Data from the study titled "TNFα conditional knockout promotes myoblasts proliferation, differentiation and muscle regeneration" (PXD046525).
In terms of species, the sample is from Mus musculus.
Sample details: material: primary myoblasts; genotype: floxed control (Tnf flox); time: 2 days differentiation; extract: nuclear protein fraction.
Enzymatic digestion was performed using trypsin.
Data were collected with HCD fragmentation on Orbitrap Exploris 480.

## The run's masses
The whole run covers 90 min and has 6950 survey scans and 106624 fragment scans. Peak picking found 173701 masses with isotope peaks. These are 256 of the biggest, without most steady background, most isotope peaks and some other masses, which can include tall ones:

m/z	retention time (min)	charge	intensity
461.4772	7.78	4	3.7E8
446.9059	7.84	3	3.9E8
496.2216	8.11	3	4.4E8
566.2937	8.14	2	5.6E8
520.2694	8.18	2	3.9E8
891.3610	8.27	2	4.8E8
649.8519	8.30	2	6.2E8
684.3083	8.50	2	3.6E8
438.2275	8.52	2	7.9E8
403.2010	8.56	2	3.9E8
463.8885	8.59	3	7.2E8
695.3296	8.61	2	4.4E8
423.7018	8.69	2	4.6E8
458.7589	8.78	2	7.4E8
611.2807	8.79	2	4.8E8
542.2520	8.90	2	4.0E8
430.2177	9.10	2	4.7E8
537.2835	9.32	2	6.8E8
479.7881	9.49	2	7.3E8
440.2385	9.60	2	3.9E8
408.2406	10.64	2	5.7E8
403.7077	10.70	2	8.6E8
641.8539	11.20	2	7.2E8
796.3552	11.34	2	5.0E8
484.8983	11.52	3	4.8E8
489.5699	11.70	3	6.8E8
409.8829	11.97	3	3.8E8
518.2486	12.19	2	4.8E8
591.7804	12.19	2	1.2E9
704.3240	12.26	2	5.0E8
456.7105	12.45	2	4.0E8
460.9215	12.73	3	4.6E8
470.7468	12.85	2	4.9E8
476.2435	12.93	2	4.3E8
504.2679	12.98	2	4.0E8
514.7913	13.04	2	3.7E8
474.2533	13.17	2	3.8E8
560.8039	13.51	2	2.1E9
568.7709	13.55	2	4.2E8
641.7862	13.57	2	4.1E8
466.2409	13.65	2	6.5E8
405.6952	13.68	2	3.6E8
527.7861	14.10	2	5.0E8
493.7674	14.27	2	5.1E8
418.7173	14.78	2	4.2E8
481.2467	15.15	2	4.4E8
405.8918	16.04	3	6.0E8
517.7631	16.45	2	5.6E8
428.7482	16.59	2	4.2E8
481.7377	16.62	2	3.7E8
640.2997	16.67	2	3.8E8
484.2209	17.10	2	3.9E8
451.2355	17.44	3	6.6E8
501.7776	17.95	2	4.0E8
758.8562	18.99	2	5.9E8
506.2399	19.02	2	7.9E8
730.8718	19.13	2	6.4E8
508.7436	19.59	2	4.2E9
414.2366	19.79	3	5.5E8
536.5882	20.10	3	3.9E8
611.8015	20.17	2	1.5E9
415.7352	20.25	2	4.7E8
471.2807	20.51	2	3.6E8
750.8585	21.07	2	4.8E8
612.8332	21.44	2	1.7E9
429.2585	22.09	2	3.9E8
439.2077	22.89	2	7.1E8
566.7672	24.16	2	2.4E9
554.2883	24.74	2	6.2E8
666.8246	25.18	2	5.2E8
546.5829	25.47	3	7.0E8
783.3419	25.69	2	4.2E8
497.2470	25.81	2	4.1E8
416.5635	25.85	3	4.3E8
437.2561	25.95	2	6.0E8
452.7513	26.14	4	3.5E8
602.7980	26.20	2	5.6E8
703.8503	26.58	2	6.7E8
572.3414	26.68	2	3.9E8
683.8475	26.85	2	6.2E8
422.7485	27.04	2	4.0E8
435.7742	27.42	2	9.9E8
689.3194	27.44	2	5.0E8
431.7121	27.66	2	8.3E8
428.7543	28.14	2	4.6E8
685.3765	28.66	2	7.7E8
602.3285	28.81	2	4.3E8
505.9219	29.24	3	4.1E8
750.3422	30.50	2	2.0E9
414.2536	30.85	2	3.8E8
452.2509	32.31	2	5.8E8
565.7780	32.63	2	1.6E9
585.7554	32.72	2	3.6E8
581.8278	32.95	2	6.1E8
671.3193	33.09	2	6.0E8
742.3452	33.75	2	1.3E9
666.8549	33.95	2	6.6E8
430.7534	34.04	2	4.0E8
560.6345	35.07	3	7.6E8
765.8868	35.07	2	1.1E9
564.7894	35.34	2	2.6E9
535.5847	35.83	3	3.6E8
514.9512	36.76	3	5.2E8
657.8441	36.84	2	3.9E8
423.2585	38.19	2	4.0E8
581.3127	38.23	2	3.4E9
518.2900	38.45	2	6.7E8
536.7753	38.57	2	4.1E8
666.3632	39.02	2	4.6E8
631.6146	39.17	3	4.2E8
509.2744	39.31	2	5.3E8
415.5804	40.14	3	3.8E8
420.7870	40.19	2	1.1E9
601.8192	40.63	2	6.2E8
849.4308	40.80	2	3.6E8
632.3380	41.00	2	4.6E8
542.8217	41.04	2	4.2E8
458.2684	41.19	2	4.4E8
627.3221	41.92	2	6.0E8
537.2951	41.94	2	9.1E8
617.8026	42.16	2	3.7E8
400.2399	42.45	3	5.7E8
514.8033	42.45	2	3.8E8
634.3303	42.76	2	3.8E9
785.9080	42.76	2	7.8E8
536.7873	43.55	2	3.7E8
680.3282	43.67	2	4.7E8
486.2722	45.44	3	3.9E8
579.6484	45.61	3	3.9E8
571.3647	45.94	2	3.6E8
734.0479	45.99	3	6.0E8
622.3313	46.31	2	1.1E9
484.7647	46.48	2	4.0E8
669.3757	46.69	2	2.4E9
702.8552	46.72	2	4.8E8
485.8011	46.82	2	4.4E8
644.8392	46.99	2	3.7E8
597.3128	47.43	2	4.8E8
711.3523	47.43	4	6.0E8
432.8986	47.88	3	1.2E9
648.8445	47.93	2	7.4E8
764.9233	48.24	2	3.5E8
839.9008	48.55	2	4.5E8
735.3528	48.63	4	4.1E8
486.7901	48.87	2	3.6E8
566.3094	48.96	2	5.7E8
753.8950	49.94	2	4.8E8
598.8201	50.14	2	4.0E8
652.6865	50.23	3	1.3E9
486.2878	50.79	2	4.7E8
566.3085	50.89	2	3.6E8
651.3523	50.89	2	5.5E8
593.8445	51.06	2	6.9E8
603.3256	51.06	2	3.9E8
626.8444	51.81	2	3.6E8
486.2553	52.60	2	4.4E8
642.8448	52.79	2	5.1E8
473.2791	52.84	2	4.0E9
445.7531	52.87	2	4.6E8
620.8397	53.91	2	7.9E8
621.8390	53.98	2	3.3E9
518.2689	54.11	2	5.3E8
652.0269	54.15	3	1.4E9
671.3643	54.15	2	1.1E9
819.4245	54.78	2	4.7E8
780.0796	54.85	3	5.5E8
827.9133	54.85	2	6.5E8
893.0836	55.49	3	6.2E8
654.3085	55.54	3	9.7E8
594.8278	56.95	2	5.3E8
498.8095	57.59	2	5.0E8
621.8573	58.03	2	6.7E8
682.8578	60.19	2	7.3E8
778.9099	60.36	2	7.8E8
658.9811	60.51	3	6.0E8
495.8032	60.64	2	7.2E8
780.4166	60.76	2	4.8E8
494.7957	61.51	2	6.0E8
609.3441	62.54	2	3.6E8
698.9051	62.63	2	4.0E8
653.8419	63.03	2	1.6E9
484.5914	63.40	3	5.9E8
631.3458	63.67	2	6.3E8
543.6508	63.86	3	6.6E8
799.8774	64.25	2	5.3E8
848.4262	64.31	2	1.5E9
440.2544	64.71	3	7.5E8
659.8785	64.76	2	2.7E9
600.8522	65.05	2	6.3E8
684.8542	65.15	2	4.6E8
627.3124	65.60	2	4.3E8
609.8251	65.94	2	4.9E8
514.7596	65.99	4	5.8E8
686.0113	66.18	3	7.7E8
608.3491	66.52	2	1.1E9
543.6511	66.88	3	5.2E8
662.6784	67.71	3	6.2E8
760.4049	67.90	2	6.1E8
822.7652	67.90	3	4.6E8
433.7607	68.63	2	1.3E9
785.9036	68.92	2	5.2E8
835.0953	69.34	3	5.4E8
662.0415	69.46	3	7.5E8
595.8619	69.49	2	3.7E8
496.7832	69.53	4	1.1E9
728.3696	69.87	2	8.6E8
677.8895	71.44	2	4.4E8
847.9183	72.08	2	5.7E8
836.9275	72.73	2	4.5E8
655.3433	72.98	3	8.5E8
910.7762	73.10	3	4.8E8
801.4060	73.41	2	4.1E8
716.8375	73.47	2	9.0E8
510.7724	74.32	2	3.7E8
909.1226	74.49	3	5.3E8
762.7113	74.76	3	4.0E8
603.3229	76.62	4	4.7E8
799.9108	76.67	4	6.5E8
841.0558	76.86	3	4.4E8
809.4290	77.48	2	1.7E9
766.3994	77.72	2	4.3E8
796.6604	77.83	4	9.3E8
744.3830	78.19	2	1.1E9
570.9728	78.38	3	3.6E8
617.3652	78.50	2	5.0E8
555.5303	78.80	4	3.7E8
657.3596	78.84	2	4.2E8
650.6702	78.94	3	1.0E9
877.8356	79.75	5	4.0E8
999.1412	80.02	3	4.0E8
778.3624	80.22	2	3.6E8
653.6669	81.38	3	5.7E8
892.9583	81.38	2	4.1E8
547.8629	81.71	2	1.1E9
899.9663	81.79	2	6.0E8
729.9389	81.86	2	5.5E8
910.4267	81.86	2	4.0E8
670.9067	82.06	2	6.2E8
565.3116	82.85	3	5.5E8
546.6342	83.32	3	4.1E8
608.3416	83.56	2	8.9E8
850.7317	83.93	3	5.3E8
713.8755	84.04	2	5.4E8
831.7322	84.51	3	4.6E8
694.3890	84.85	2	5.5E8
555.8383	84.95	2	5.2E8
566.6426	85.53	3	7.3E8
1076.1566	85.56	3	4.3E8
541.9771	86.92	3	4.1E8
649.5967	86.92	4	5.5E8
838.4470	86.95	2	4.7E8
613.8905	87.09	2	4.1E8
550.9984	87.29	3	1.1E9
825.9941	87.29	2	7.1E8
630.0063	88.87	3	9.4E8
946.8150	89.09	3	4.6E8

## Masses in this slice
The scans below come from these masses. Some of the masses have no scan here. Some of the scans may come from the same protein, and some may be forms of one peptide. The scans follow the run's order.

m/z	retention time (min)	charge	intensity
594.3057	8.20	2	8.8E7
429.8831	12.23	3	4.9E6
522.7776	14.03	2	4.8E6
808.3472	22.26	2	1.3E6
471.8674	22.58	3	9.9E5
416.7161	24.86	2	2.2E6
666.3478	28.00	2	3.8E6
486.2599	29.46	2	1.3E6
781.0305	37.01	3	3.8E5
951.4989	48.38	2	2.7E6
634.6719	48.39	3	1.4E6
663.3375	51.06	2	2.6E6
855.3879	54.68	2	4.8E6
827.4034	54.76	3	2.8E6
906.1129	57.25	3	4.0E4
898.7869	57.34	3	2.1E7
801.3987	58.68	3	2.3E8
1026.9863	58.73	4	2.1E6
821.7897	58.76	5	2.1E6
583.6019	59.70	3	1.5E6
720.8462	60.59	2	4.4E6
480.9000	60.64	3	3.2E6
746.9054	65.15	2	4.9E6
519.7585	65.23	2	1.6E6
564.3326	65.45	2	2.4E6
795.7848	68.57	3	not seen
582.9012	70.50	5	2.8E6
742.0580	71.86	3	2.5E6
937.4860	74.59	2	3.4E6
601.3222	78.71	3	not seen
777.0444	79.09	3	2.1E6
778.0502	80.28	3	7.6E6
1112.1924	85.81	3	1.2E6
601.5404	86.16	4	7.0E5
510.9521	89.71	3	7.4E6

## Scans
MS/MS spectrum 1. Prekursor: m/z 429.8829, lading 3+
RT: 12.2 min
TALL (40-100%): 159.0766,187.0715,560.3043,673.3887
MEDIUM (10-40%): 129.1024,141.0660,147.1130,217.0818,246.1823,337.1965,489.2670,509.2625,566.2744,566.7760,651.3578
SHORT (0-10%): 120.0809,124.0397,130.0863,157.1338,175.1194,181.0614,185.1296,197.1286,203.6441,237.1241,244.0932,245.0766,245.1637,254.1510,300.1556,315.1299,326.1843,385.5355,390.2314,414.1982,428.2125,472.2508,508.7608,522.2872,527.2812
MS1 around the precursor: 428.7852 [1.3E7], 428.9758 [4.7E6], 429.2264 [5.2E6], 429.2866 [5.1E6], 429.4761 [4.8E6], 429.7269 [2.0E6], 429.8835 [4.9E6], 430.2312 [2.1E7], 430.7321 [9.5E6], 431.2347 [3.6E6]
Explained peaks:
y1 175.12
y5 651.36
y5++ 326.18
y6++ 390.23
y8++ 522.29
b2 245.08
a2 217.08
Potential peptides:
#1 DETYKPHLER (0.90)
Source protein: E3 ubiquitin-protein ligase ZFP91 (Zfp91, Q62511)
Likely also present: GELANEVK (2+), giving y1 147.11, b2 187.07, y2 246.18, b3 300.16, y4 489.27, y5 560.30, y6 673.39

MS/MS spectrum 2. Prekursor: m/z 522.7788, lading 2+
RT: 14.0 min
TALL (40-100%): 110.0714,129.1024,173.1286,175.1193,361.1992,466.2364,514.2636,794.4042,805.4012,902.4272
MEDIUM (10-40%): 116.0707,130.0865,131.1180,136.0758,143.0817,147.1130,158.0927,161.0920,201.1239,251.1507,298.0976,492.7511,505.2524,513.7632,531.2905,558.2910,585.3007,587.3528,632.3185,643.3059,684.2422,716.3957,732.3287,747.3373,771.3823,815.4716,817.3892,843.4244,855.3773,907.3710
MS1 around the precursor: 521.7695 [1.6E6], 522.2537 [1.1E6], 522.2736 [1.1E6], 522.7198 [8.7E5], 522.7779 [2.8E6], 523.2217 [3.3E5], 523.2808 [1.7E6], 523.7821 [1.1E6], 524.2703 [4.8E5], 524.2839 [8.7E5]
Explained peaks:
y1 175.12
y5 531.29
b4 514.26
b5 643.31
y1-NH3 158.09
prec-H2O++ 513.76
Potential peptides:
#1 RLEDELGGR (0.40)
#2 LHYNELGAK (0.25)
Source protein: Vacuolar protein sorting-associated protein 16 homolog (Vps16, Q920Q4), if the peptide is right

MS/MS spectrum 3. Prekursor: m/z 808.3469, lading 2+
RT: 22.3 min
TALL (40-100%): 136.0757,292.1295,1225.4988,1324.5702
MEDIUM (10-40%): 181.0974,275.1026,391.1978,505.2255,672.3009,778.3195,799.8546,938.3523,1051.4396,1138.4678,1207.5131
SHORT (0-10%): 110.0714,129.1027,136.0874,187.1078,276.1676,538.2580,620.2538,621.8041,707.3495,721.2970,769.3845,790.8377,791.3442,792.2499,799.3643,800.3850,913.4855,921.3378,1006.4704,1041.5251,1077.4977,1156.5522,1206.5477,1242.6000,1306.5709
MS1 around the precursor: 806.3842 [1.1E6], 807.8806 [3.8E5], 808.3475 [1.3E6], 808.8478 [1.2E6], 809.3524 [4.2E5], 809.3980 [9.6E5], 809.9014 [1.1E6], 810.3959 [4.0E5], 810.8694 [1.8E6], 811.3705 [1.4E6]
Explained peaks:
y4 505.23
y5 620.25
y6 721.30
y7 778.32
y8 938.35
y9 1051.44
y10 1138.47
y12 1324.57
b2 292.13
b3 391.20
y1-H2O 129.10
b2-NH3 275.10
b11-H2O 1207.51
int(VS) 187.11
imm(Y) 136.08
Potential peptides:
#1 YQVSSLC(+57.02)GTDNEDK (0.99)
Source protein: Zinc finger MYM-type protein 2 (Zmym2, Q9CU65)

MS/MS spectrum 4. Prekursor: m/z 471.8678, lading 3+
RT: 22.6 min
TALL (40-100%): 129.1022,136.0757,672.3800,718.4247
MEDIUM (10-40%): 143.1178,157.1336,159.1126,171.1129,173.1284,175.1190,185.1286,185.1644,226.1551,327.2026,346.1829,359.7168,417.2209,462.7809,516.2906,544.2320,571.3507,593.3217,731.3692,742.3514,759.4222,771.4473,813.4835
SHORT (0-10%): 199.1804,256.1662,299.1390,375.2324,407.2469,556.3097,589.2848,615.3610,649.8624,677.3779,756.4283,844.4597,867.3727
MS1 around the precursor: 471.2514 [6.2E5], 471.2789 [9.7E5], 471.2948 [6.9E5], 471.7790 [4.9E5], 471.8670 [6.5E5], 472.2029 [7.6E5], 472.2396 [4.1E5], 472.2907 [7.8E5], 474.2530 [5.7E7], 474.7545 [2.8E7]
Explained peaks:
y1 175.12
y4 589.28
y6 867.37
y8++ 544.23
a2 299.14
imm(Y) 136.08
Potential peptides:
#1 YYGYDYHNYR (0.75)
Source protein: Heterogeneous nuclear ribonucleoprotein Q (Syncrip, Q7TMK9), if the peptide is right

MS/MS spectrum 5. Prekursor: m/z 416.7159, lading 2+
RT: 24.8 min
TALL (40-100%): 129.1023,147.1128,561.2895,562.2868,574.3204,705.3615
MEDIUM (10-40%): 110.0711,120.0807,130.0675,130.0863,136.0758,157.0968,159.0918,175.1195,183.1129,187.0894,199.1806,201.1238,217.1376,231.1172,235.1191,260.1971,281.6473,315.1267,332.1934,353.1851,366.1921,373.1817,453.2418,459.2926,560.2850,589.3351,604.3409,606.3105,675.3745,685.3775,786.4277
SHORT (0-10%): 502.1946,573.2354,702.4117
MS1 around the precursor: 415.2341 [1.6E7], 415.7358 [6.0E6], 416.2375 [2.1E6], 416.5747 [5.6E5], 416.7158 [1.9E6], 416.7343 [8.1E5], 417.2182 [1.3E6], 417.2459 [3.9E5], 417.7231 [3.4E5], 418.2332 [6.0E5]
Explained peaks:
y1 147.11
y2 260.20
y4 459.29
y5 574.32
y6 705.36
y6++ 353.19
b4 502.19
b5 573.24
y1-H2O 129.10
y1-NH3 130.09
a2 231.12
Potential peptides:
#1 (+26.02)-TMDQALK (0.85)
Source protein: Isoform 2 of Tropomyosin beta chain (Tpm2, P58774-2) (or a close relative)

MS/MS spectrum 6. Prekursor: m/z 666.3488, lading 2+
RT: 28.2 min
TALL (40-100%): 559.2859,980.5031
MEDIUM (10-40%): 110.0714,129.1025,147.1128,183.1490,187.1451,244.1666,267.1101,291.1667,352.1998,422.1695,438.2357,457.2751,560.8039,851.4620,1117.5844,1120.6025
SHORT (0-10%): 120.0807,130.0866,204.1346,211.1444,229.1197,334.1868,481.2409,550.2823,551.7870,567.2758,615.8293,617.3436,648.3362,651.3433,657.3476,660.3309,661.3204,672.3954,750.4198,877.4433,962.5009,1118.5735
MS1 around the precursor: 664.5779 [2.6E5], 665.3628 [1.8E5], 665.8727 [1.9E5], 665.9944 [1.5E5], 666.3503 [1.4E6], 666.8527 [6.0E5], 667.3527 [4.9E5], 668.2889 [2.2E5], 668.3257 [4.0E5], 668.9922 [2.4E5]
Explained peaks:
y1 147.11
y6 651.34
y7 750.42
y8 851.46
y9 980.50
y10++ 559.29
y11++ 615.83
b3 352.20
b4 481.24
y1-H2O 129.10
y1-NH3 130.09
y9-H2O 962.50
y10-H2O++ 550.28
b3-H2O 334.19
a2 187.15
prec-H2O++ 657.35
int(HE) 267.11
imm(H) 110.07
imm(F) 120.08
Potential peptides:
#1 TLHETVNFSGVK (0.90)
Source protein: Zinc finger MYM-type protein 2 (Zmym2, Q9CU65)

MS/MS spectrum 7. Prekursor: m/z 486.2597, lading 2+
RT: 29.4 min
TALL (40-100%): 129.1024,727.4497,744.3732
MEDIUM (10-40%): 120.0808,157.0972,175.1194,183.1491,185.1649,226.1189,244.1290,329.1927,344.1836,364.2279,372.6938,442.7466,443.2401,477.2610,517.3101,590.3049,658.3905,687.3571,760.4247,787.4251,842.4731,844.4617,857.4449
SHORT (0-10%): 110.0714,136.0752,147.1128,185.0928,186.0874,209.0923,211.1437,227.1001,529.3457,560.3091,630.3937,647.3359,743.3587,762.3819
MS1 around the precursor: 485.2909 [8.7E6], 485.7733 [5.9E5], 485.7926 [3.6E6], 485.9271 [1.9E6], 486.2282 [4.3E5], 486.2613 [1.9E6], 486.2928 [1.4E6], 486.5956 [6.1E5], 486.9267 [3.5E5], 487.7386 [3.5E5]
Explained peaks:
y1 175.12
y3 329.19
y4 443.24
y5 590.30
y6 687.36
y6++ 344.18
y7 744.37
y7++ 372.69
imm(F) 120.08
Potential peptides:
#1 AGVGPFNPGR (0.99)
Source protein: Zinc finger MYM-type protein 2 (Zmym2, Q9CU65)
Likely also present: KDPLSALAR (2+), giving b2 244.13, y5 517.31, y6 630.39, y7 727.45, y8 842.47

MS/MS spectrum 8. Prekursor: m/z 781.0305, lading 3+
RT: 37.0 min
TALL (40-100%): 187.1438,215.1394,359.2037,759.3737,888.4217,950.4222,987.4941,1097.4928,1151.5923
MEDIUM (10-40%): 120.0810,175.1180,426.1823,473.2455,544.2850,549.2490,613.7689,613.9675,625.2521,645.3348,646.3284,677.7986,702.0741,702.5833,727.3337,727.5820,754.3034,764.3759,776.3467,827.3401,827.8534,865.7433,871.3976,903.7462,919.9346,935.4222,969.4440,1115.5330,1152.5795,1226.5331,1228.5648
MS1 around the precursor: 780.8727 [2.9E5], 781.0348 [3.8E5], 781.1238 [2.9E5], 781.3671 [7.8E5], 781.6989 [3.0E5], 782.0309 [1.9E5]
Explained peaks:
y1 175.12
y3 359.20
y4 473.25
y5 544.29
y6 645.33
y7 759.37
y8 888.42
y9 987.49
y10 1115.53
b5 625.25
b6 754.30
b7++ 426.18
b8 950.42
b9 1097.49
b9++ 549.25
b10 1226.53
b10++ 613.77
b11++ 677.80
b12++ 727.33
y8-NH3 871.40
imm(F) 120.08
Potential peptides:
#1 KHEDDEPVFEQVENTANPSR (0.99)
Source protein: Zinc finger MYM-type protein 2 (Zmym2, Q9CU65)

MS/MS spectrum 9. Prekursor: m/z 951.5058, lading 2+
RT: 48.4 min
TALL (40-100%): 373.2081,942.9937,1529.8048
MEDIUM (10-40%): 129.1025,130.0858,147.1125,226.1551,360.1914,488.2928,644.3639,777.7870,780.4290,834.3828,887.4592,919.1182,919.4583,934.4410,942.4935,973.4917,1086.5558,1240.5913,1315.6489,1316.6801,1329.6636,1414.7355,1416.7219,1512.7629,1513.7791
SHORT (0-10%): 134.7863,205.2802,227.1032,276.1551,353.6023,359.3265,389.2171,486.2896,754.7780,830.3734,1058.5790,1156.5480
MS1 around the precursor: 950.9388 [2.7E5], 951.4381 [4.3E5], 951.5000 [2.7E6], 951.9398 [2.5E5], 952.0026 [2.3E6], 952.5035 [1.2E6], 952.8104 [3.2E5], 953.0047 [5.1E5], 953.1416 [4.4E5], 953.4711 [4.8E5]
Explained peaks:
y1 147.11
y2 276.16
y3 373.21
y4 486.29
y6 644.36
y9 973.49
y10 1086.56
y12 1315.65
y14 1513.78
y16++ 887.46
b2 226.16
b3 389.22
b4 488.29
b12 1329.66
b13 1416.72
b14 1529.80
y1-H2O 129.10
y1-NH3 130.09
b14-NH3 1512.76
prec-H2O++ 942.49
prec-NH3++ 942.99
int(PE) 227.10
int(PYV) 360.19
Potential peptides:
#1 KPYVVNDLEAEASLPEK (0.90)
Source protein: Nucleolar protein 16 (Nop16, Q9CPT5)

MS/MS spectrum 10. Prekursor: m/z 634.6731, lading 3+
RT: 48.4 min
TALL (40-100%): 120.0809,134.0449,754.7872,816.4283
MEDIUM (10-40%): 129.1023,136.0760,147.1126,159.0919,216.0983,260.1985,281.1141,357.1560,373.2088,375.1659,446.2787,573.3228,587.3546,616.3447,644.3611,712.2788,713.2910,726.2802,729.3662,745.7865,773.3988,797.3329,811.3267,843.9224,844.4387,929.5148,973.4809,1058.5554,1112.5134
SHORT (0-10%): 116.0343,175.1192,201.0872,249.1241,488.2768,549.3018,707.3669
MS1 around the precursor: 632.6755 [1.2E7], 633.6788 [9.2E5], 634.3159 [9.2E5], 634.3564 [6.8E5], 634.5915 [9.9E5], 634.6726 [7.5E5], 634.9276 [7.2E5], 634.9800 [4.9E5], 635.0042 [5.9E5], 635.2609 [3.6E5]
Same neutral mass as scan 9, in a different charge state and at about the same time. Recurring here: that scan's y1, y3, y6 and y9.
Explained peaks:
y1 147.11
y3 373.21
y5 573.32
y6 644.36
y7 773.40
y8 844.44
y9 973.48
b5 587.35
b7 816.43
b8 929.51
b9 1058.56
y1-H2O 129.10
imm(Y) 136.08
Potential peptides:
#1 KPYVVNDLEAEASLPEK (0.90)
Source protein: Nucleolar protein 16 (Nop16, Q9CPT5)

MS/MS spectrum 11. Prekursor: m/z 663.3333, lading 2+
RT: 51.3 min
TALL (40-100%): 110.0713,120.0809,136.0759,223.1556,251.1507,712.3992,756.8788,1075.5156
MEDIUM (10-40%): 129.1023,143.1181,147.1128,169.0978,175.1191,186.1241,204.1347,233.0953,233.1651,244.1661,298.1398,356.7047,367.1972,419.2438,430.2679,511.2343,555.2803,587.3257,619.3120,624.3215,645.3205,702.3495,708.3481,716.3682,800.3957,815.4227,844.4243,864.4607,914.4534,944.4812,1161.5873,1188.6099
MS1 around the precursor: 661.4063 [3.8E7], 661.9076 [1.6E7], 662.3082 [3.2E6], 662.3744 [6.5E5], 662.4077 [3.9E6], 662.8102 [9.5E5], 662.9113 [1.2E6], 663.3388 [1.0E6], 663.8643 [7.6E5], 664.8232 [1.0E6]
Explained peaks:
y1 147.11
y2 204.13
y3 367.20
y5 555.28
y6 702.35
y7 815.42
y8 944.48
y9 1075.52
y10 1188.61
b2 251.15
b4 511.23
b5 624.32
y1-H2O 129.10
y2-H2O 186.12
a2 223.16
imm(H) 110.07
imm(F) 120.08
imm(Y) 136.08
Potential peptides:
#1 HIMEIFSTYGK (0.99)
Source protein: RNA-binding protein with serine-rich domain 1 (Rnps1, Q99M28)

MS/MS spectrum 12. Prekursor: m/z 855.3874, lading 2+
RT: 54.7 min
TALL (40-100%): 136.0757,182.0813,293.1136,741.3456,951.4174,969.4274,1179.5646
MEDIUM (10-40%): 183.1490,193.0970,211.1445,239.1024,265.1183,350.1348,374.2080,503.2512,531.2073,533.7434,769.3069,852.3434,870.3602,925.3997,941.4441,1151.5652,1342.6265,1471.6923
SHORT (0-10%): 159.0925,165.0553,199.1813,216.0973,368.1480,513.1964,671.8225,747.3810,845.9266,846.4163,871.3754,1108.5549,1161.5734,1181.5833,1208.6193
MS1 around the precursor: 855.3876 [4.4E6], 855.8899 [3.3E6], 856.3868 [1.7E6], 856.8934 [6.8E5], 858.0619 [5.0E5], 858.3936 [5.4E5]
Explained peaks: -
Potential peptides: unassigned

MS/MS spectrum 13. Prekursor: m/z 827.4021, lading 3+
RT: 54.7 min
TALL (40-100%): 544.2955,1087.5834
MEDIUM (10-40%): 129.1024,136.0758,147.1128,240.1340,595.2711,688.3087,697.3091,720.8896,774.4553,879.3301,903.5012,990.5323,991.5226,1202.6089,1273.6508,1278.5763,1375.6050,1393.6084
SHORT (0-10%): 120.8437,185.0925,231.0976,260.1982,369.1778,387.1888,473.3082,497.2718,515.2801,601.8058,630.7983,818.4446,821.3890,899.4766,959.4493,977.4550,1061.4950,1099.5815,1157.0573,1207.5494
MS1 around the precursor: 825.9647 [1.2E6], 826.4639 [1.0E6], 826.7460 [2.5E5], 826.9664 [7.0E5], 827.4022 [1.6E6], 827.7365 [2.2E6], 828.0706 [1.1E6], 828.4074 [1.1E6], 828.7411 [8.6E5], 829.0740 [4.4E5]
Explained peaks:
y1 147.11
y2 260.20
y4 473.31
y7 774.46
y8 903.50
y9 990.53
y10 1087.58
y10++ 544.30
y11 1202.61
y11++ 601.81
y12 1273.65
b3 387.19
b4 515.28
b8 977.46
b10 1207.55
b11 1278.58
b12 1393.61
b12++ 697.31
y1-H2O 129.10
b2-H2O 240.13
b3-H2O 369.18
b3-H2O++ 185.09
b4-H2O 497.27
b8-H2O 959.45
b9-NH3 1061.50
b10-H2O++ 595.27
b11-H2O++ 630.80
b12-H2O 1375.61
b12-H2O++ 688.31
prec-H2O+++ 821.39
int(TE) 231.10
imm(Y) 136.08
Potential peptides:
#1 EKEKPSYDTEADPSEGLMNVLK (0.99)
Source protein: Calcyclin-binding protein (Cacybp, Q9CXW3)

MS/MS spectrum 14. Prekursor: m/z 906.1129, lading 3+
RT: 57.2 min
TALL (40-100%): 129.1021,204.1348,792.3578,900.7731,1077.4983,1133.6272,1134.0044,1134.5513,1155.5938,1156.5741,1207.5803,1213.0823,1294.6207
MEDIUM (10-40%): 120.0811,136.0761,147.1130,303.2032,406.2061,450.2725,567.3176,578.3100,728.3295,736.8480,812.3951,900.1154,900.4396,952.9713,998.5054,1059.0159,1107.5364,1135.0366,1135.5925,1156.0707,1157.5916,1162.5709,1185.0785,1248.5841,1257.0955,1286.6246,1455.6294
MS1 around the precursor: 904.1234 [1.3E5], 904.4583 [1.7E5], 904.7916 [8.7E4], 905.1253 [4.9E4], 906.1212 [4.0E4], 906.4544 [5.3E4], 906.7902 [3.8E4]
Explained peaks: -
Potential peptides: no confident match

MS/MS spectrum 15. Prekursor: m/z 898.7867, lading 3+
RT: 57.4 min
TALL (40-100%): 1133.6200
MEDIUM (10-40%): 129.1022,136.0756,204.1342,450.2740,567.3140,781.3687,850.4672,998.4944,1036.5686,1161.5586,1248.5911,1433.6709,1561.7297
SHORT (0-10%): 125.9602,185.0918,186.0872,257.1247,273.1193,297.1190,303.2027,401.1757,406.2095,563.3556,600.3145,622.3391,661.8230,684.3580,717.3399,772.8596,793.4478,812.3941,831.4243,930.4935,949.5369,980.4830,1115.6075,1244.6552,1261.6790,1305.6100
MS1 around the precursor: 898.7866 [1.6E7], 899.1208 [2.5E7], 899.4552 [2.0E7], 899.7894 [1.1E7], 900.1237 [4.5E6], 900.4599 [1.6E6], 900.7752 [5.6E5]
Explained peaks:
y2 204.13
y3 303.20
y4 450.27
y5 563.36
y7 793.45
y8 850.47
y9 949.54
y10 1036.57
y11 1133.62
y11++ 567.31
y12 1261.68
b4 406.21
b6 600.31
b8 812.39
b10 998.49
b11 1161.56
b12 1248.59
b13 1305.61
b14 1433.67
b14++ 717.34
b15 1561.73
b15++ 781.37
y1-H2O 129.10
y11-H2O 1115.61
y12-NH3 1244.66
y12-H2O++ 622.34
b10-H2O 980.48
b15-NH3++ 772.86
int(PS) 185.09
int(GQ) 186.09
int(QQ) 257.12
int(SGQ) 273.12
int(SGQQ) 401.18
imm(Y) 136.08
Potential peptides:
#1 KYGGPPPDSVYSGQQPSVGTEIFVGK (0.99)
Source protein: Heterogeneous nuclear ribonucleoprotein Q (Syncrip, Q7TMK9)

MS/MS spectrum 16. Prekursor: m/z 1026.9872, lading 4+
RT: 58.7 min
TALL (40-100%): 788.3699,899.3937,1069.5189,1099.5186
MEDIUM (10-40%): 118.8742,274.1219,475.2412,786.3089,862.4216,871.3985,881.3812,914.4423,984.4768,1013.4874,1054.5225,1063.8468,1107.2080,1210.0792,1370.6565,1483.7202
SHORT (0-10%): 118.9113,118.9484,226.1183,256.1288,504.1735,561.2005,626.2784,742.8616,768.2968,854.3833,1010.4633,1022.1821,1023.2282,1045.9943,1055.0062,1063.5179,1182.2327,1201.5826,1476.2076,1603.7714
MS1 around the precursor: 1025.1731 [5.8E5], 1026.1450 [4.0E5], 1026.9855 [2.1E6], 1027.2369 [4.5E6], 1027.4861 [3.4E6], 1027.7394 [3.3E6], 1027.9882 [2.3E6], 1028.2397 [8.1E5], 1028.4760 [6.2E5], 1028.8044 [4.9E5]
Explained peaks:
y4 475.24
y7 788.37
y10 1099.52
y14 1483.72
y26++ 1370.66
y28++ 1476.21
y28+++ 984.48
y29+++ 1013.49
y31++ 1603.77
y31+++ 1069.52
y32+++ 1107.21
b2 274.12
b4 504.17
b5 561.20
b7 786.31
b8 899.39
b7-H2O 768.30
b8-H2O 881.38
a8 871.40
int(PQ) 226.12
int(PAS) 256.13
Potential peptides:
#1 LC(+57.02)DDGPQLPASPNPTTTAHLSSHSHPSSIPVDPTDWGGR (0.90)
Source protein: Vinexin (Sorbs3, Q9R1Z8)

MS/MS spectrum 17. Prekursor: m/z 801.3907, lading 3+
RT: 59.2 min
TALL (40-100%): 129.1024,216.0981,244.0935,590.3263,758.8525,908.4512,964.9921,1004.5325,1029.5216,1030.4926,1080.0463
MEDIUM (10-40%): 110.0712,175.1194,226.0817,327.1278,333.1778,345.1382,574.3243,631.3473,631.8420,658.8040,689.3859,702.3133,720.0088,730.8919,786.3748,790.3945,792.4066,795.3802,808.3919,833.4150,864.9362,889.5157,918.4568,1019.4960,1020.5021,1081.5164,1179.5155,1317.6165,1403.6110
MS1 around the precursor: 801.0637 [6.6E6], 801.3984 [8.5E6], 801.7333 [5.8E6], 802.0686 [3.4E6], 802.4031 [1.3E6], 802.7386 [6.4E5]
Explained peaks:
y3 333.18
y6 574.32
y8 790.39
y10 918.46
y11 1019.50
y12 1179.52
y13++ 658.80
y14 1403.61
y14++ 702.31
y15++ 758.85
y16++ 808.39
y17++ 864.94
y18++ 908.45
y19++ 964.99
y20++ 1029.52
y21++ 1080.05
b2 244.09
b3 345.14
y1-H2O 129.10
y20-H2O++ 1020.50
b2-H2O 226.08
b3-H2O 327.13
a2 216.10
prec-H2O+++ 795.38
imm(H) 110.07
Potential peptides:
#1 NETELSLVLSHC(+57.02)TGATDGAIADK (0.99)
Source protein: Vacuolar protein sorting-associated protein 16 homolog (Vps16, Q920Q4)

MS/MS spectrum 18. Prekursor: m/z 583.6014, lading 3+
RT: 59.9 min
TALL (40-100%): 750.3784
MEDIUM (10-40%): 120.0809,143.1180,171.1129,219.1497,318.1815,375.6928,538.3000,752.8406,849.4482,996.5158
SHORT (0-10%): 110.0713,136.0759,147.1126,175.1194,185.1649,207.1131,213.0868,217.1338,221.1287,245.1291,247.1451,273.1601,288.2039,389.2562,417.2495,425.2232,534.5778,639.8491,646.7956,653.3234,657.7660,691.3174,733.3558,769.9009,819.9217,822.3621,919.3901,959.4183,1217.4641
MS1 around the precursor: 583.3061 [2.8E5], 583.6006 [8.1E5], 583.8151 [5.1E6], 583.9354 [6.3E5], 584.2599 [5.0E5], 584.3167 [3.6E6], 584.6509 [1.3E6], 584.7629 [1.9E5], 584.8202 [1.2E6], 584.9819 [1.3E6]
Explained peaks:
y1 175.12
y2 288.20
y6 822.36
y7 959.42
y10++ 646.80
y12++ 752.84
y13+++ 534.58
b2 245.13
b6 691.32
a2 217.13
imm(H) 110.07
imm(F) 120.08
Potential peptides:
#1 FPPDSFVHMC(+57.02)QDLR (0.99)
Source protein: Vacuolar protein sorting-associated protein 16 homolog (Vps16, Q920Q4)
Likely also present: AVFVPDIYSR (2+), giving b2 171.11, b3 318.18, b4 417.25, y4 538.30, y5 653.32, y6 750.38, y7 849.45, y8 996.52

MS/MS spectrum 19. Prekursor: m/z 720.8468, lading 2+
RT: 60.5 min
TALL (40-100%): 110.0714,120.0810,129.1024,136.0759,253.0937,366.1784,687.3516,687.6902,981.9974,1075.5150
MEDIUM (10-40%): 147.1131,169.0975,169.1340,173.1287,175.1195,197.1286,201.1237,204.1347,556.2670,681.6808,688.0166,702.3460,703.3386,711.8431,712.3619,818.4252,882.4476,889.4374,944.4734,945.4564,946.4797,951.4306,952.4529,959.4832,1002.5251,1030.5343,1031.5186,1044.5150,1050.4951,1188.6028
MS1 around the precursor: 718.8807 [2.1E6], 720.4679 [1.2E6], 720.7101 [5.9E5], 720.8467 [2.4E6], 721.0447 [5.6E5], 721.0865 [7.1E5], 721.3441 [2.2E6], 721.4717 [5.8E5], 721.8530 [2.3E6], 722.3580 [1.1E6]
Relative to scan 11, this peptide measures about 115.03 Da heavier. The peaks in common include scan 11's y1, y2, y6, y8, y9 and y10. Moved by the same mass: that scan's b2 to 366.18 (b3 here).
Explained peaks:
y1 147.11
y2 204.13
y6 702.35
y8 944.47
y9 1075.52
y10 1188.60
b2 253.09
b3 366.18
y1-H2O 129.10
prec-H2O++ 711.84
imm(H) 110.07
imm(F) 120.08
imm(Y) 136.08
Potential peptides:
#1 DHIMEIFSTYGK (0.99)
Source protein: RNA-binding protein with serine-rich domain 1 (Rnps1, Q99M28)

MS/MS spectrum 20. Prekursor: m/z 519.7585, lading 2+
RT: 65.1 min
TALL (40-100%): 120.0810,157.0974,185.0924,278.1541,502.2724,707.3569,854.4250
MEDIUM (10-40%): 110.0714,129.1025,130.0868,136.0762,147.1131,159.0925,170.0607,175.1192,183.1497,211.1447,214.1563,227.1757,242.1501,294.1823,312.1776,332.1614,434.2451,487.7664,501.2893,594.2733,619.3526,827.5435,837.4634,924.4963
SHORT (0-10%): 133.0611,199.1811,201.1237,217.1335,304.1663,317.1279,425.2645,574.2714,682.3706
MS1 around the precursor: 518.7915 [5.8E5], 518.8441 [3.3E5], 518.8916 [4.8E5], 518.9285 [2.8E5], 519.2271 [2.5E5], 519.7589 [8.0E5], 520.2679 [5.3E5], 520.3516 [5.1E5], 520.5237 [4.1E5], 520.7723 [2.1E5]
Explained peaks:
y1 147.11
y2 278.15
y4 434.25
y5 594.27
y6 707.36
y7 854.43
b2 185.09
b3 332.16
y1-H2O 129.10
y1-NH3 130.09
a2 157.10
a3 304.17
int(C(+57.02)GV) 317.13
imm(F) 120.08
Potential peptides:
#1 (+26.02)-SAFLC(+57.02)GVMK (0.75)
Source protein: Heterogeneous nuclear ribonucleoprotein Q (Syncrip, Q7TMK9), if the peptide is right

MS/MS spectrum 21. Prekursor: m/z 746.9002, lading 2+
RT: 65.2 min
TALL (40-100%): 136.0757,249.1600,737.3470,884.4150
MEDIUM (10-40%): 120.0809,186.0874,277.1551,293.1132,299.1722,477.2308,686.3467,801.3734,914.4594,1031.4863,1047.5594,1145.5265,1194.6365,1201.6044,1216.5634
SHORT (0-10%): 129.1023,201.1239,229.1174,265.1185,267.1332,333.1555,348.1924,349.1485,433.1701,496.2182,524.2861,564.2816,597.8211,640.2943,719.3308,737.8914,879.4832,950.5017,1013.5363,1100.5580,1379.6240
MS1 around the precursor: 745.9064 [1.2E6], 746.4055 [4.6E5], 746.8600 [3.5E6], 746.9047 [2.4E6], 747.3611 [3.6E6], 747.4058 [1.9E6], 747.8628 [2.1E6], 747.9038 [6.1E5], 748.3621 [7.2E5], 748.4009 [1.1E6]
Explained peaks:
y7 879.48
y8 950.50
y9 1047.56
y9++ 524.29
y10 1194.64
y10++ 597.82
b2 186.09
b3 299.17
prec-H2O++ 737.89
imm(F) 120.08
imm(Y) 136.08
Potential peptides:
#1 QGIFPASYVQINR (0.90)
Source protein: Vinexin (Sorbs3, Q9R1Z8)
Likely also present: IYANFFPYGDASK (2+), giving b2 277.16, b3 348.19, y5 477.23, y6 640.29, y7 737.35, y8 884.42, y9 1031.49, y10 1145.53, y11 1216.56, y12 1379.62

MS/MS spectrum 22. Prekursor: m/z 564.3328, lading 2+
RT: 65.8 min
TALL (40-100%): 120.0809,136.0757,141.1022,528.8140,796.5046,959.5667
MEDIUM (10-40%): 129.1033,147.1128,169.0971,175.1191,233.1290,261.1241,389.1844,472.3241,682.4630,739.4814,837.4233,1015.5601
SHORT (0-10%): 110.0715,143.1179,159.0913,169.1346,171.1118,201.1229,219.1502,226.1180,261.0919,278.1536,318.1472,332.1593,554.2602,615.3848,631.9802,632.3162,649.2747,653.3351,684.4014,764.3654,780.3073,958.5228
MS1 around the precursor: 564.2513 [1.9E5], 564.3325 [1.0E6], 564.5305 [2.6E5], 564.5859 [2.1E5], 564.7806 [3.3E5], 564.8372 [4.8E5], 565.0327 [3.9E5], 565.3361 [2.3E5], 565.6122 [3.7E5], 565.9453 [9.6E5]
Explained peaks:
y1 175.12
y4 472.32
y6 682.46
y7 739.48
y8 796.50
y9 959.57
y10++ 528.81
b2 169.10
b3 332.16
b4 389.18
a2 141.10
int(PY-CO) 233.13
int(PY) 261.12
int(PYG) 318.15
imm(Y) 136.08
Potential peptides:
#1 APYGGPIALLR (0.99)
Source protein: Vacuolar protein sorting-associated protein 16 homolog (Vps16, Q920Q4)

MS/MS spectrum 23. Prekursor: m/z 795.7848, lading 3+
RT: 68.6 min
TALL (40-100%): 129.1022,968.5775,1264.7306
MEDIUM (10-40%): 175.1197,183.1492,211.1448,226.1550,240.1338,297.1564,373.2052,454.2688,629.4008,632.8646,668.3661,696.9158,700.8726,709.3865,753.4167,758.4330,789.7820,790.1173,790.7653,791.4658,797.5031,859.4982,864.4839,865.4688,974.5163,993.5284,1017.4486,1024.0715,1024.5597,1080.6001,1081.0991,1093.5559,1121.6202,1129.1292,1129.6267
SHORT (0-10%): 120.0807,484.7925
Explained peaks:
y1 175.12
y5 629.40
y6 758.43
y8 968.58
y8++ 484.79
y11 1264.73
y11++ 632.86
y12++ 696.92
y15++ 859.50
y17++ 974.52
y19++ 1080.60
y20++ 1129.13
b2 226.16
b6 668.37
b8 864.48
b9 993.53
b10 1121.62
b13++ 709.39
b4-NH3++ 211.14
b13-NH3++ 700.87
prec-H2O+++ 789.78
prec-NH3+++ 790.12
int(PAQ) 297.16
int(PVEK) 454.27
y19++ M+1 1081.10
y20++ M+1 1129.63
Potential peptides:
#1 KPLVDDPVEKPAQPIEVLLER (0.99)
Source protein: Vinexin (Sorbs3, Q9R1Z8)

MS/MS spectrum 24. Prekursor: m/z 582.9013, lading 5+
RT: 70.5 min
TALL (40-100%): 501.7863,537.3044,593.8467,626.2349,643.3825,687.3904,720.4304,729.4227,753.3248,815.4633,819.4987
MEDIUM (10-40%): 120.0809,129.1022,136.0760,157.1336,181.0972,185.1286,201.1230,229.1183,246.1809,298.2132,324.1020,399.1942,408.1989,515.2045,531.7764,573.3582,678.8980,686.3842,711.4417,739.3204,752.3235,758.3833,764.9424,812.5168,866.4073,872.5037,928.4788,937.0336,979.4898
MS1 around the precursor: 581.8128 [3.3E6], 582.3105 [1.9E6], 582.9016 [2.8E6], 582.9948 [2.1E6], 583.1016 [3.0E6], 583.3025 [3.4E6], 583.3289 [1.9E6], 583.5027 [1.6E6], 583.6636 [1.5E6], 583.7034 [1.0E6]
Explained peaks:
y8++ 501.79
y9++ 537.30
y10++ 593.85
y11++ 643.38
y12++ 678.90
y13++ 729.42
y14++ 764.94
y15++ 815.46
y19+++ 686.38
b6 626.23
b7 739.32
int(LA-CO) 157.13
int(LA) 185.13
int(ID-CO) 201.12
int(ID) 229.12
Potential peptides:
#1 HMDGGQIDGQEITATAVLAPWPRPPPR (0.90)
Source protein: RNA-binding protein with serine-rich domain 1 (Rnps1, Q99M28)

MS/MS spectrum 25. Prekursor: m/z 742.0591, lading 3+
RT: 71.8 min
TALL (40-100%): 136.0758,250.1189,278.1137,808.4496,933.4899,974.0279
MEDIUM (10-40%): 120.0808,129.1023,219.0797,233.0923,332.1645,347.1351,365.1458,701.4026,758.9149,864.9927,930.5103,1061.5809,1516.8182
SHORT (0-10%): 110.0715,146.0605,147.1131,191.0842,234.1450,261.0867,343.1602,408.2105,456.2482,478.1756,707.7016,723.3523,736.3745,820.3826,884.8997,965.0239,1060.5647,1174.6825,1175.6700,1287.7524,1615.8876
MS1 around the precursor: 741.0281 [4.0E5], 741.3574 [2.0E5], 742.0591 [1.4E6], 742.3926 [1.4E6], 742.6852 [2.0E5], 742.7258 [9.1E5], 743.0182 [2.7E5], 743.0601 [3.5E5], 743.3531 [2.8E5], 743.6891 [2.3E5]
Explained peaks:
y1 147.11
y2 234.15
y4 408.21
y7 723.35
y9 933.49
y10 1061.58
y12 1287.75
y13++ 701.40
y14 1516.82
y14++ 758.91
y15 1615.89
y15++ 808.45
y16++ 864.99
y17++ 930.51
y18++ 974.03
b2 278.11
b3 365.15
y1-H2O 129.10
y18-H2O++ 965.02
b2-NH3 261.09
b3-H2O 347.14
b4-H2O 478.18
a2 250.12
prec-NH3+++ 736.37
int(SM-CO) 191.08
int(SM) 219.08
int(SMI) 332.16
int(N(+0.98)NL) 343.16
int(N(+0.98)NLL) 456.25
imm(Y) 136.08
Potential peptides:
#1 NYSMIVN(+0.98)NLLKPISVESSSK (0.95)
#2 NYSMIVNN(+0.98)LLKPISVESSSK (0.05)
Source protein: Calcyclin-binding protein (Cacybp, Q9CXW3)

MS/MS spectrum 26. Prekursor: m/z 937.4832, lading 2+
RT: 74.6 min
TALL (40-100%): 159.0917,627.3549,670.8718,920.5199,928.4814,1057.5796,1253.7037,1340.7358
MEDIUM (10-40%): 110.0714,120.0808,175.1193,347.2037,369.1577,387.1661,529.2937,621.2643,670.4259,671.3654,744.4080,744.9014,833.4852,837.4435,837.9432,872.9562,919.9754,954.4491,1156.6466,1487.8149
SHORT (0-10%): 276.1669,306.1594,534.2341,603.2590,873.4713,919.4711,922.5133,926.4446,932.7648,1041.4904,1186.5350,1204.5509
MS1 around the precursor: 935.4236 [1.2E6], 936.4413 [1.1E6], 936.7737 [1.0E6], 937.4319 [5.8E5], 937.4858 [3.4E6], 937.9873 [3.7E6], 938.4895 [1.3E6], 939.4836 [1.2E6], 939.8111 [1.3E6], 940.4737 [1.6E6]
Explained peaks:
y1 175.12
y2 276.17
y3 347.20
y6 670.43
y7 833.49
y8 920.52
y9 1057.58
y9++ 529.29
y10 1156.65
y11 1253.70
y11++ 627.35
y12 1340.74
y12++ 670.87
y13 1487.81
y13++ 744.41
y14++ 837.44
y15++ 872.96
b3 387.17
b4 534.23
b5 621.26
b8 954.45
b9 1041.49
b10 1204.55
b3-H2O 369.16
b5-H2O 603.26
b10-H2O 1186.54
prec-H2O++ 928.48
imm(H) 110.07
imm(F) 120.08
imm(W) 159.09
y14++ M+1 837.94
Potential peptides:
#1 EAWFSPVHSYPLLATR (0.99)
Source protein: Beta-1-syntrophin (Sntb1, Q99L88)

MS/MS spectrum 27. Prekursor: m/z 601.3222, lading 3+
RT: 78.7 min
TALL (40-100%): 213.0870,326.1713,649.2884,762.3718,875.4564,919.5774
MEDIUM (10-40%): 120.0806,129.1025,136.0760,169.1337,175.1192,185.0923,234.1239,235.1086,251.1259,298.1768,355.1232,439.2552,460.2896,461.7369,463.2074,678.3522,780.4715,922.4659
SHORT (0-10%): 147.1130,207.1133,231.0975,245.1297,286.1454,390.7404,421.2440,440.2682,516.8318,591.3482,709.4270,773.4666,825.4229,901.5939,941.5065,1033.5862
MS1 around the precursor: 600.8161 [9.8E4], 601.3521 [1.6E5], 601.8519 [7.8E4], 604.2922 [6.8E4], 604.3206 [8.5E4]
Explained peaks:
y1 147.11
y8 919.58
y8++ 460.29
y9++ 516.83
y1-H2O 129.10
b3-H2O 355.12
a2 231.10
imm(F) 120.08
imm(Y) 136.08
Potential peptides:
#1 EENYSFLPLVHNVIK (0.90)
Source protein: Mediator of RNA polymerase II transcription subunit 9 (Med9, Q8VCS6)

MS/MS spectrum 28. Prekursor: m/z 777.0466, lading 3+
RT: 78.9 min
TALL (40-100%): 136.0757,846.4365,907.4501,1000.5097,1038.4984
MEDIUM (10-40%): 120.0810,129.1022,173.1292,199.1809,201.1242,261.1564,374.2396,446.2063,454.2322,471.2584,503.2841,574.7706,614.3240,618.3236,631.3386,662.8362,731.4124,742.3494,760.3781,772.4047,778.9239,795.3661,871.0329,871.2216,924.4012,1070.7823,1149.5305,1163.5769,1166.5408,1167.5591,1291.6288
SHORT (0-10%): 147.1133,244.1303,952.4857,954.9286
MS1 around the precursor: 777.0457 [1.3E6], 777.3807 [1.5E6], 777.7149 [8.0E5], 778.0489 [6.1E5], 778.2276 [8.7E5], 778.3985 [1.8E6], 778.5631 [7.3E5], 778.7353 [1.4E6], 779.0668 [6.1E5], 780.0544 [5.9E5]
Explained peaks:
y1 147.11
y2 261.16
y3 374.24
y4 503.28
y5 631.34
y6 760.38
y7 907.45
y7++ 454.23
y8 1038.50
y9 1166.54
y12++ 742.35
b2 244.13
b4 471.26
b5 618.32
b6 731.41
b7 846.44
b9 1000.51
b10 1163.58
b11 1291.63
y1-H2O 129.10
y5-NH3 614.32
y9-NH3 1149.53
y9-H2O++ 574.77
int(PGYQ) 446.21
imm(F) 120.08
imm(Y) 136.08
Potential peptides:
#1 KDNIFIDPGYQMFEQELNK (0.99)
Source protein: Zinc finger MYM-type protein 2 (Zmym2, Q9CU65)

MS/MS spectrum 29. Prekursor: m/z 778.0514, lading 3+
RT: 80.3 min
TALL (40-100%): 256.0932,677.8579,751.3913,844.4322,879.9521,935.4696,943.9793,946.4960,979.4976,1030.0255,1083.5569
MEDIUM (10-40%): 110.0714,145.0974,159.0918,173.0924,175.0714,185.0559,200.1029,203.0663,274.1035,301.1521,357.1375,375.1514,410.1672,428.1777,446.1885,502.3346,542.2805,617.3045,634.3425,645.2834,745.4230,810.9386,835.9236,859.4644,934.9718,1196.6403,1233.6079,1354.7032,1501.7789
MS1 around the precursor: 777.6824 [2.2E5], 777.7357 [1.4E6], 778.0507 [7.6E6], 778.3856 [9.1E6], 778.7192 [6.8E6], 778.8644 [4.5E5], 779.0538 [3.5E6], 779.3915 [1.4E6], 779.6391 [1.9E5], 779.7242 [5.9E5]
Explained peaks:
y4 502.33
y7 745.42
y8 859.46
y9 946.50
y10 1083.56
y10++ 542.28
y11 1196.64
y12++ 634.34
y13 1354.70
y13++ 677.86
y14 1501.78
y14++ 751.39
y15++ 844.43
y16++ 879.95
y17++ 943.98
y18++ 979.50
y19++ 1030.03
b2 203.07
b3 274.10
b4 375.15
b5 446.19
b7 645.28
y15-NH3++ 835.92
y17-H2O++ 934.97
y17-NH3++ 935.47
b2-H2O 185.06
b3-H2O 256.09
b4-H2O 357.14
b5-H2O 428.18
a2 175.07
int(AT-CO) 145.10
int(AT) 173.09
int(AQ) 200.10
int(TAQ) 301.15
imm(H) 110.07
imm(W) 159.09
Potential peptides:
#1 DSATAQAWFSAIHSNAGDLLTR (0.99)
Source protein: Beta-1-syntrophin (Sntb1, Q99L88)

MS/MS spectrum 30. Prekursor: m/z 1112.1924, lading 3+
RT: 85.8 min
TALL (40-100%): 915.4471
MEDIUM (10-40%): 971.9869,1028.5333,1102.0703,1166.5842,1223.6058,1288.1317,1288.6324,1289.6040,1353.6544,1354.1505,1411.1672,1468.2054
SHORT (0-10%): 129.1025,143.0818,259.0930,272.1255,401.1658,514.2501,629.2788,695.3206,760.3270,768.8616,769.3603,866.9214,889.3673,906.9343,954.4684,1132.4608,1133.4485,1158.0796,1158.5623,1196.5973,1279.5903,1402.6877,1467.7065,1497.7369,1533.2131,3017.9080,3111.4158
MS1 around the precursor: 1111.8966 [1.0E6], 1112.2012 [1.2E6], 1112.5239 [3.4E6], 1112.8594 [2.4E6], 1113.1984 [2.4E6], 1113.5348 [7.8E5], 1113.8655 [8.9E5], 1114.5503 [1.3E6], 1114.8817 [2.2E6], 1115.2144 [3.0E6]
Explained peaks:
y11++ 695.32
y12++ 768.86
y14++ 866.92
y15++ 915.45
y16++ 971.99
y17++ 1028.53
y18++ 1102.07
y19++ 1166.58
y20++ 1223.61
y21++ 1288.13
y22++ 1353.65
y23++ 1411.17
y24++ 1467.71
b2 143.08
b3 272.13
b4 401.17
b5 514.25
b6 629.28
b7 760.33
b8 889.37
b10 1132.46
y15-NH3++ 906.93
y19-NH3++ 1158.08
int(EE) 259.09
y12++ M+1 769.36
y21++ M+1 1288.63
y22++ M+1 1354.15
y24++ M+1 1468.21
Potential peptides:
#1 AAEELDMENEFLLPPVFGEEYEEQPRPR (0.99)
Source protein: Zinc finger MYM-type protein 2 (Zmym2, Q9CU65)

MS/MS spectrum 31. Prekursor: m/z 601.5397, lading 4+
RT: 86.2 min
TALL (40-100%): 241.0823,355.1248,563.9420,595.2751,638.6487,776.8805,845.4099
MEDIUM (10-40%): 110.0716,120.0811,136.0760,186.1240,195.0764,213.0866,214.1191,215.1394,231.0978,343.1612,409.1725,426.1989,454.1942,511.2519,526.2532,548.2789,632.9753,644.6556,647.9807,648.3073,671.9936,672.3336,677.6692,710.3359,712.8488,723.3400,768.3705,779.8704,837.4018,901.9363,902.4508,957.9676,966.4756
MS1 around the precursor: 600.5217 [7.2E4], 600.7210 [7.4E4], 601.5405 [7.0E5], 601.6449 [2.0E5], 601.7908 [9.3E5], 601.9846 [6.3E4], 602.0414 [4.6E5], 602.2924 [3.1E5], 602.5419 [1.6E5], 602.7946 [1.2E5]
Explained peaks:
y14++ 845.41
y15++ 901.94
y16++ 966.48
b7++ 426.20
y3-NH3 343.16
y16-NH3++ 957.97
b2-H2O 241.08
b3-H2O 355.12
b4-H2O 454.19
b12-NH3++ 710.34
a2 231.10
imm(H) 110.07
Potential peptides:
#1 EENVEIHQTLDQTLLELNNL with a calcium ion in place of two protons (+37.947 Da); the site is not settled (0.40)
Source protein: Isoform 2 of Tropomyosin beta chain (Tpm2, P58774-2), if the peptide is right

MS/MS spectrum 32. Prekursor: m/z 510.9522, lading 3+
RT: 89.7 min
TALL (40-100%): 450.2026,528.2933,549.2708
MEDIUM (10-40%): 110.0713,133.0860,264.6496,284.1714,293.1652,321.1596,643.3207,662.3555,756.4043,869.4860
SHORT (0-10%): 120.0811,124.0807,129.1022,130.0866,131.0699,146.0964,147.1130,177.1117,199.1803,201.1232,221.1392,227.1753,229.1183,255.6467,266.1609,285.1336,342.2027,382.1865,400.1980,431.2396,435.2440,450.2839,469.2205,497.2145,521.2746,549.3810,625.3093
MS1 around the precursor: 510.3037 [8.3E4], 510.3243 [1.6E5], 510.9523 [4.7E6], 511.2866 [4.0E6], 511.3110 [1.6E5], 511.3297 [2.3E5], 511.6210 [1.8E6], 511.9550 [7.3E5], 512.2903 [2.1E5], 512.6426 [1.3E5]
Explained peaks:
y1 147.11
y2 284.17
y3 431.24
y4 528.29
y4++ 264.65
y5 643.32
y6 756.40
y7 869.49
y7++ 435.24
b2 321.16
b3 450.20
b4 549.27
b5 662.36
y1-H2O 129.10
y1-NH3 130.09
y2-H2O 266.16
y5-H2O 625.31
a1 146.10
a2 293.17
a4 521.27
int(IL-CO) 199.18
int(EV-CO) 201.12
int(IL) 227.18
int(EV) 229.12
int(FH) 285.13
int(EVI) 342.20
int(PFH) 382.19
int(DPFH) 497.21
imm(H) 110.07
imm(F) 120.08
Potential peptides:
#1 (+26.02)-FFEVILIDPFHK (0.90)
Source protein: Large ribosomal subunit protein eL15 (Rpl15, Q9CZM2)

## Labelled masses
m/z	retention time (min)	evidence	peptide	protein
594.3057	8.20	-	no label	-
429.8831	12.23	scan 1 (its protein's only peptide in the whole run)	DETYKPHLER	Zfp91 (rests on one peptide)
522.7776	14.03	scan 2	RLEDELGGR (only a guess)	Vps16, if the peptide is right
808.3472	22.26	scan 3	YQVSSLC(+57.02)GTDNEDK	Zmym2
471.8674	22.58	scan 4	YYGYDYHNYR (uncertain)	Syncrip, if the peptide is right
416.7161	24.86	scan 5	(+26.02)-TMDQALK	Tpm2 (or a close relative)
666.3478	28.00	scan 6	TLHETVNFSGVK	Zmym2
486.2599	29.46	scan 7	AGVGPFNPGR	Zmym2
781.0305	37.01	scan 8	KHEDDEPVFEQVENTANPSR	Zmym2
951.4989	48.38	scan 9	KPYVVNDLEAEASLPEK	Nop16
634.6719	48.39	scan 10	KPYVVNDLEAEASLPEK	Nop16
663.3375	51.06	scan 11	HIMEIFSTYGK	Rnps1
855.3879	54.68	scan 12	no label	-
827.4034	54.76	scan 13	EKEKPSYDTEADPSEGLMNVLK	Cacybp
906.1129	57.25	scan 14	no label	-
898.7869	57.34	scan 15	KYGGPPPDSVYSGQQPSVGTEIFVGK	Syncrip
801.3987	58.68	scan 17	NETELSLVLSHC(+57.02)TGATDGAIADK	Vps16
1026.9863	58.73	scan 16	LC(+57.02)DDGPQLPASPNPTTTAHLSSHSHPSSIPVDPTDWGGR	Sorbs3
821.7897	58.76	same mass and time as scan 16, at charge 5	LC(+57.02)DDGPQLPASPNPTTTAHLSSHSHPSSIPVDPTDWGGR	Sorbs3
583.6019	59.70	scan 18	FPPDSFVHMC(+57.02)QDLR	Vps16
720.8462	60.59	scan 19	DHIMEIFSTYGK	Rnps1
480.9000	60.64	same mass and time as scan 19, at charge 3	DHIMEIFSTYGK	Rnps1
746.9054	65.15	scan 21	QGIFPASYVQINR	Sorbs3
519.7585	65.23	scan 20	(+26.02)-SAFLC(+57.02)GVMK (uncertain)	Syncrip, if the peptide is right
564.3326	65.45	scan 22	APYGGPIALLR	Vps16
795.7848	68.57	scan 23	KPLVDDPVEKPAQPIEVLLER	Sorbs3
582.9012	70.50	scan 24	HMDGGQIDGQEITATAVLAPWPRPPPR	Rnps1
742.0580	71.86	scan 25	NYSMIVN(+0.98)NLLKPISVESSSK (site uncertain)	Cacybp
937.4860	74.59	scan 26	EAWFSPVHSYPLLATR	Sntb1
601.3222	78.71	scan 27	EENYSFLPLVHNVIK	Med9
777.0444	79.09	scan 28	KDNIFIDPGYQMFEQELNK	Zmym2
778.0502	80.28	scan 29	DSATAQAWFSAIHSNAGDLLTR	Sntb1
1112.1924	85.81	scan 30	AAEELDMENEFLLPPVFGEEYEEQPRPR	Zmym2
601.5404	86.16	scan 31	EENVEIHQTLDQTLLELNNL plus a calcium ion in place of two protons (+37.947 Da), site not determined (only a guess)	Tpm2, if the peptide is right
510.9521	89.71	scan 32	(+26.02)-FFEVILIDPFHK	Rpl15

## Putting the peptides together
- Scans 3, 6, 7, 8, 28 and 30: 6 peptides of Zinc finger MYM-type protein 2 (Zmym2, Q9CU65). These scans cover residues 254-263, 688-699, 1012-1039, 1158-1176, 1261-1274 and 1281-1300 of its 1376 residues.
- Scans 11, 19 and 24: 3 peptides of RNA-binding protein with serine-rich domain 1 (Rnps1, Q99M28). These scans cover residues 175-186 and 222-248 of its 305 residues.
- Scans 13 and 25: 2 peptides of Calcyclin-binding protein (Cacybp, Q9CXW3). These scans cover residues 125-144 and 176-197 of its 229 residues.
- Scans 16, 21 and 23: 3 peptides of Vinexin (Sorbs3, Q9R1Z8). These scans cover residues 315-335, 566-578 and 584-622 of its 733 residues.
- Scans 17, 18 and 22: 3 peptides of Vacuolar protein sorting-associated protein 16 homolog (Vps16, Q920Q4). These scans cover residues 41-51, 413-426 and 806-828 of its 839 residues. Scan 2 may belong here too.
- Scans 26 and 29: 2 peptides of Beta-1-syntrophin (Sntb1, Q99L88). These scans cover residues 281-302 and 363-378 of its 537 residues.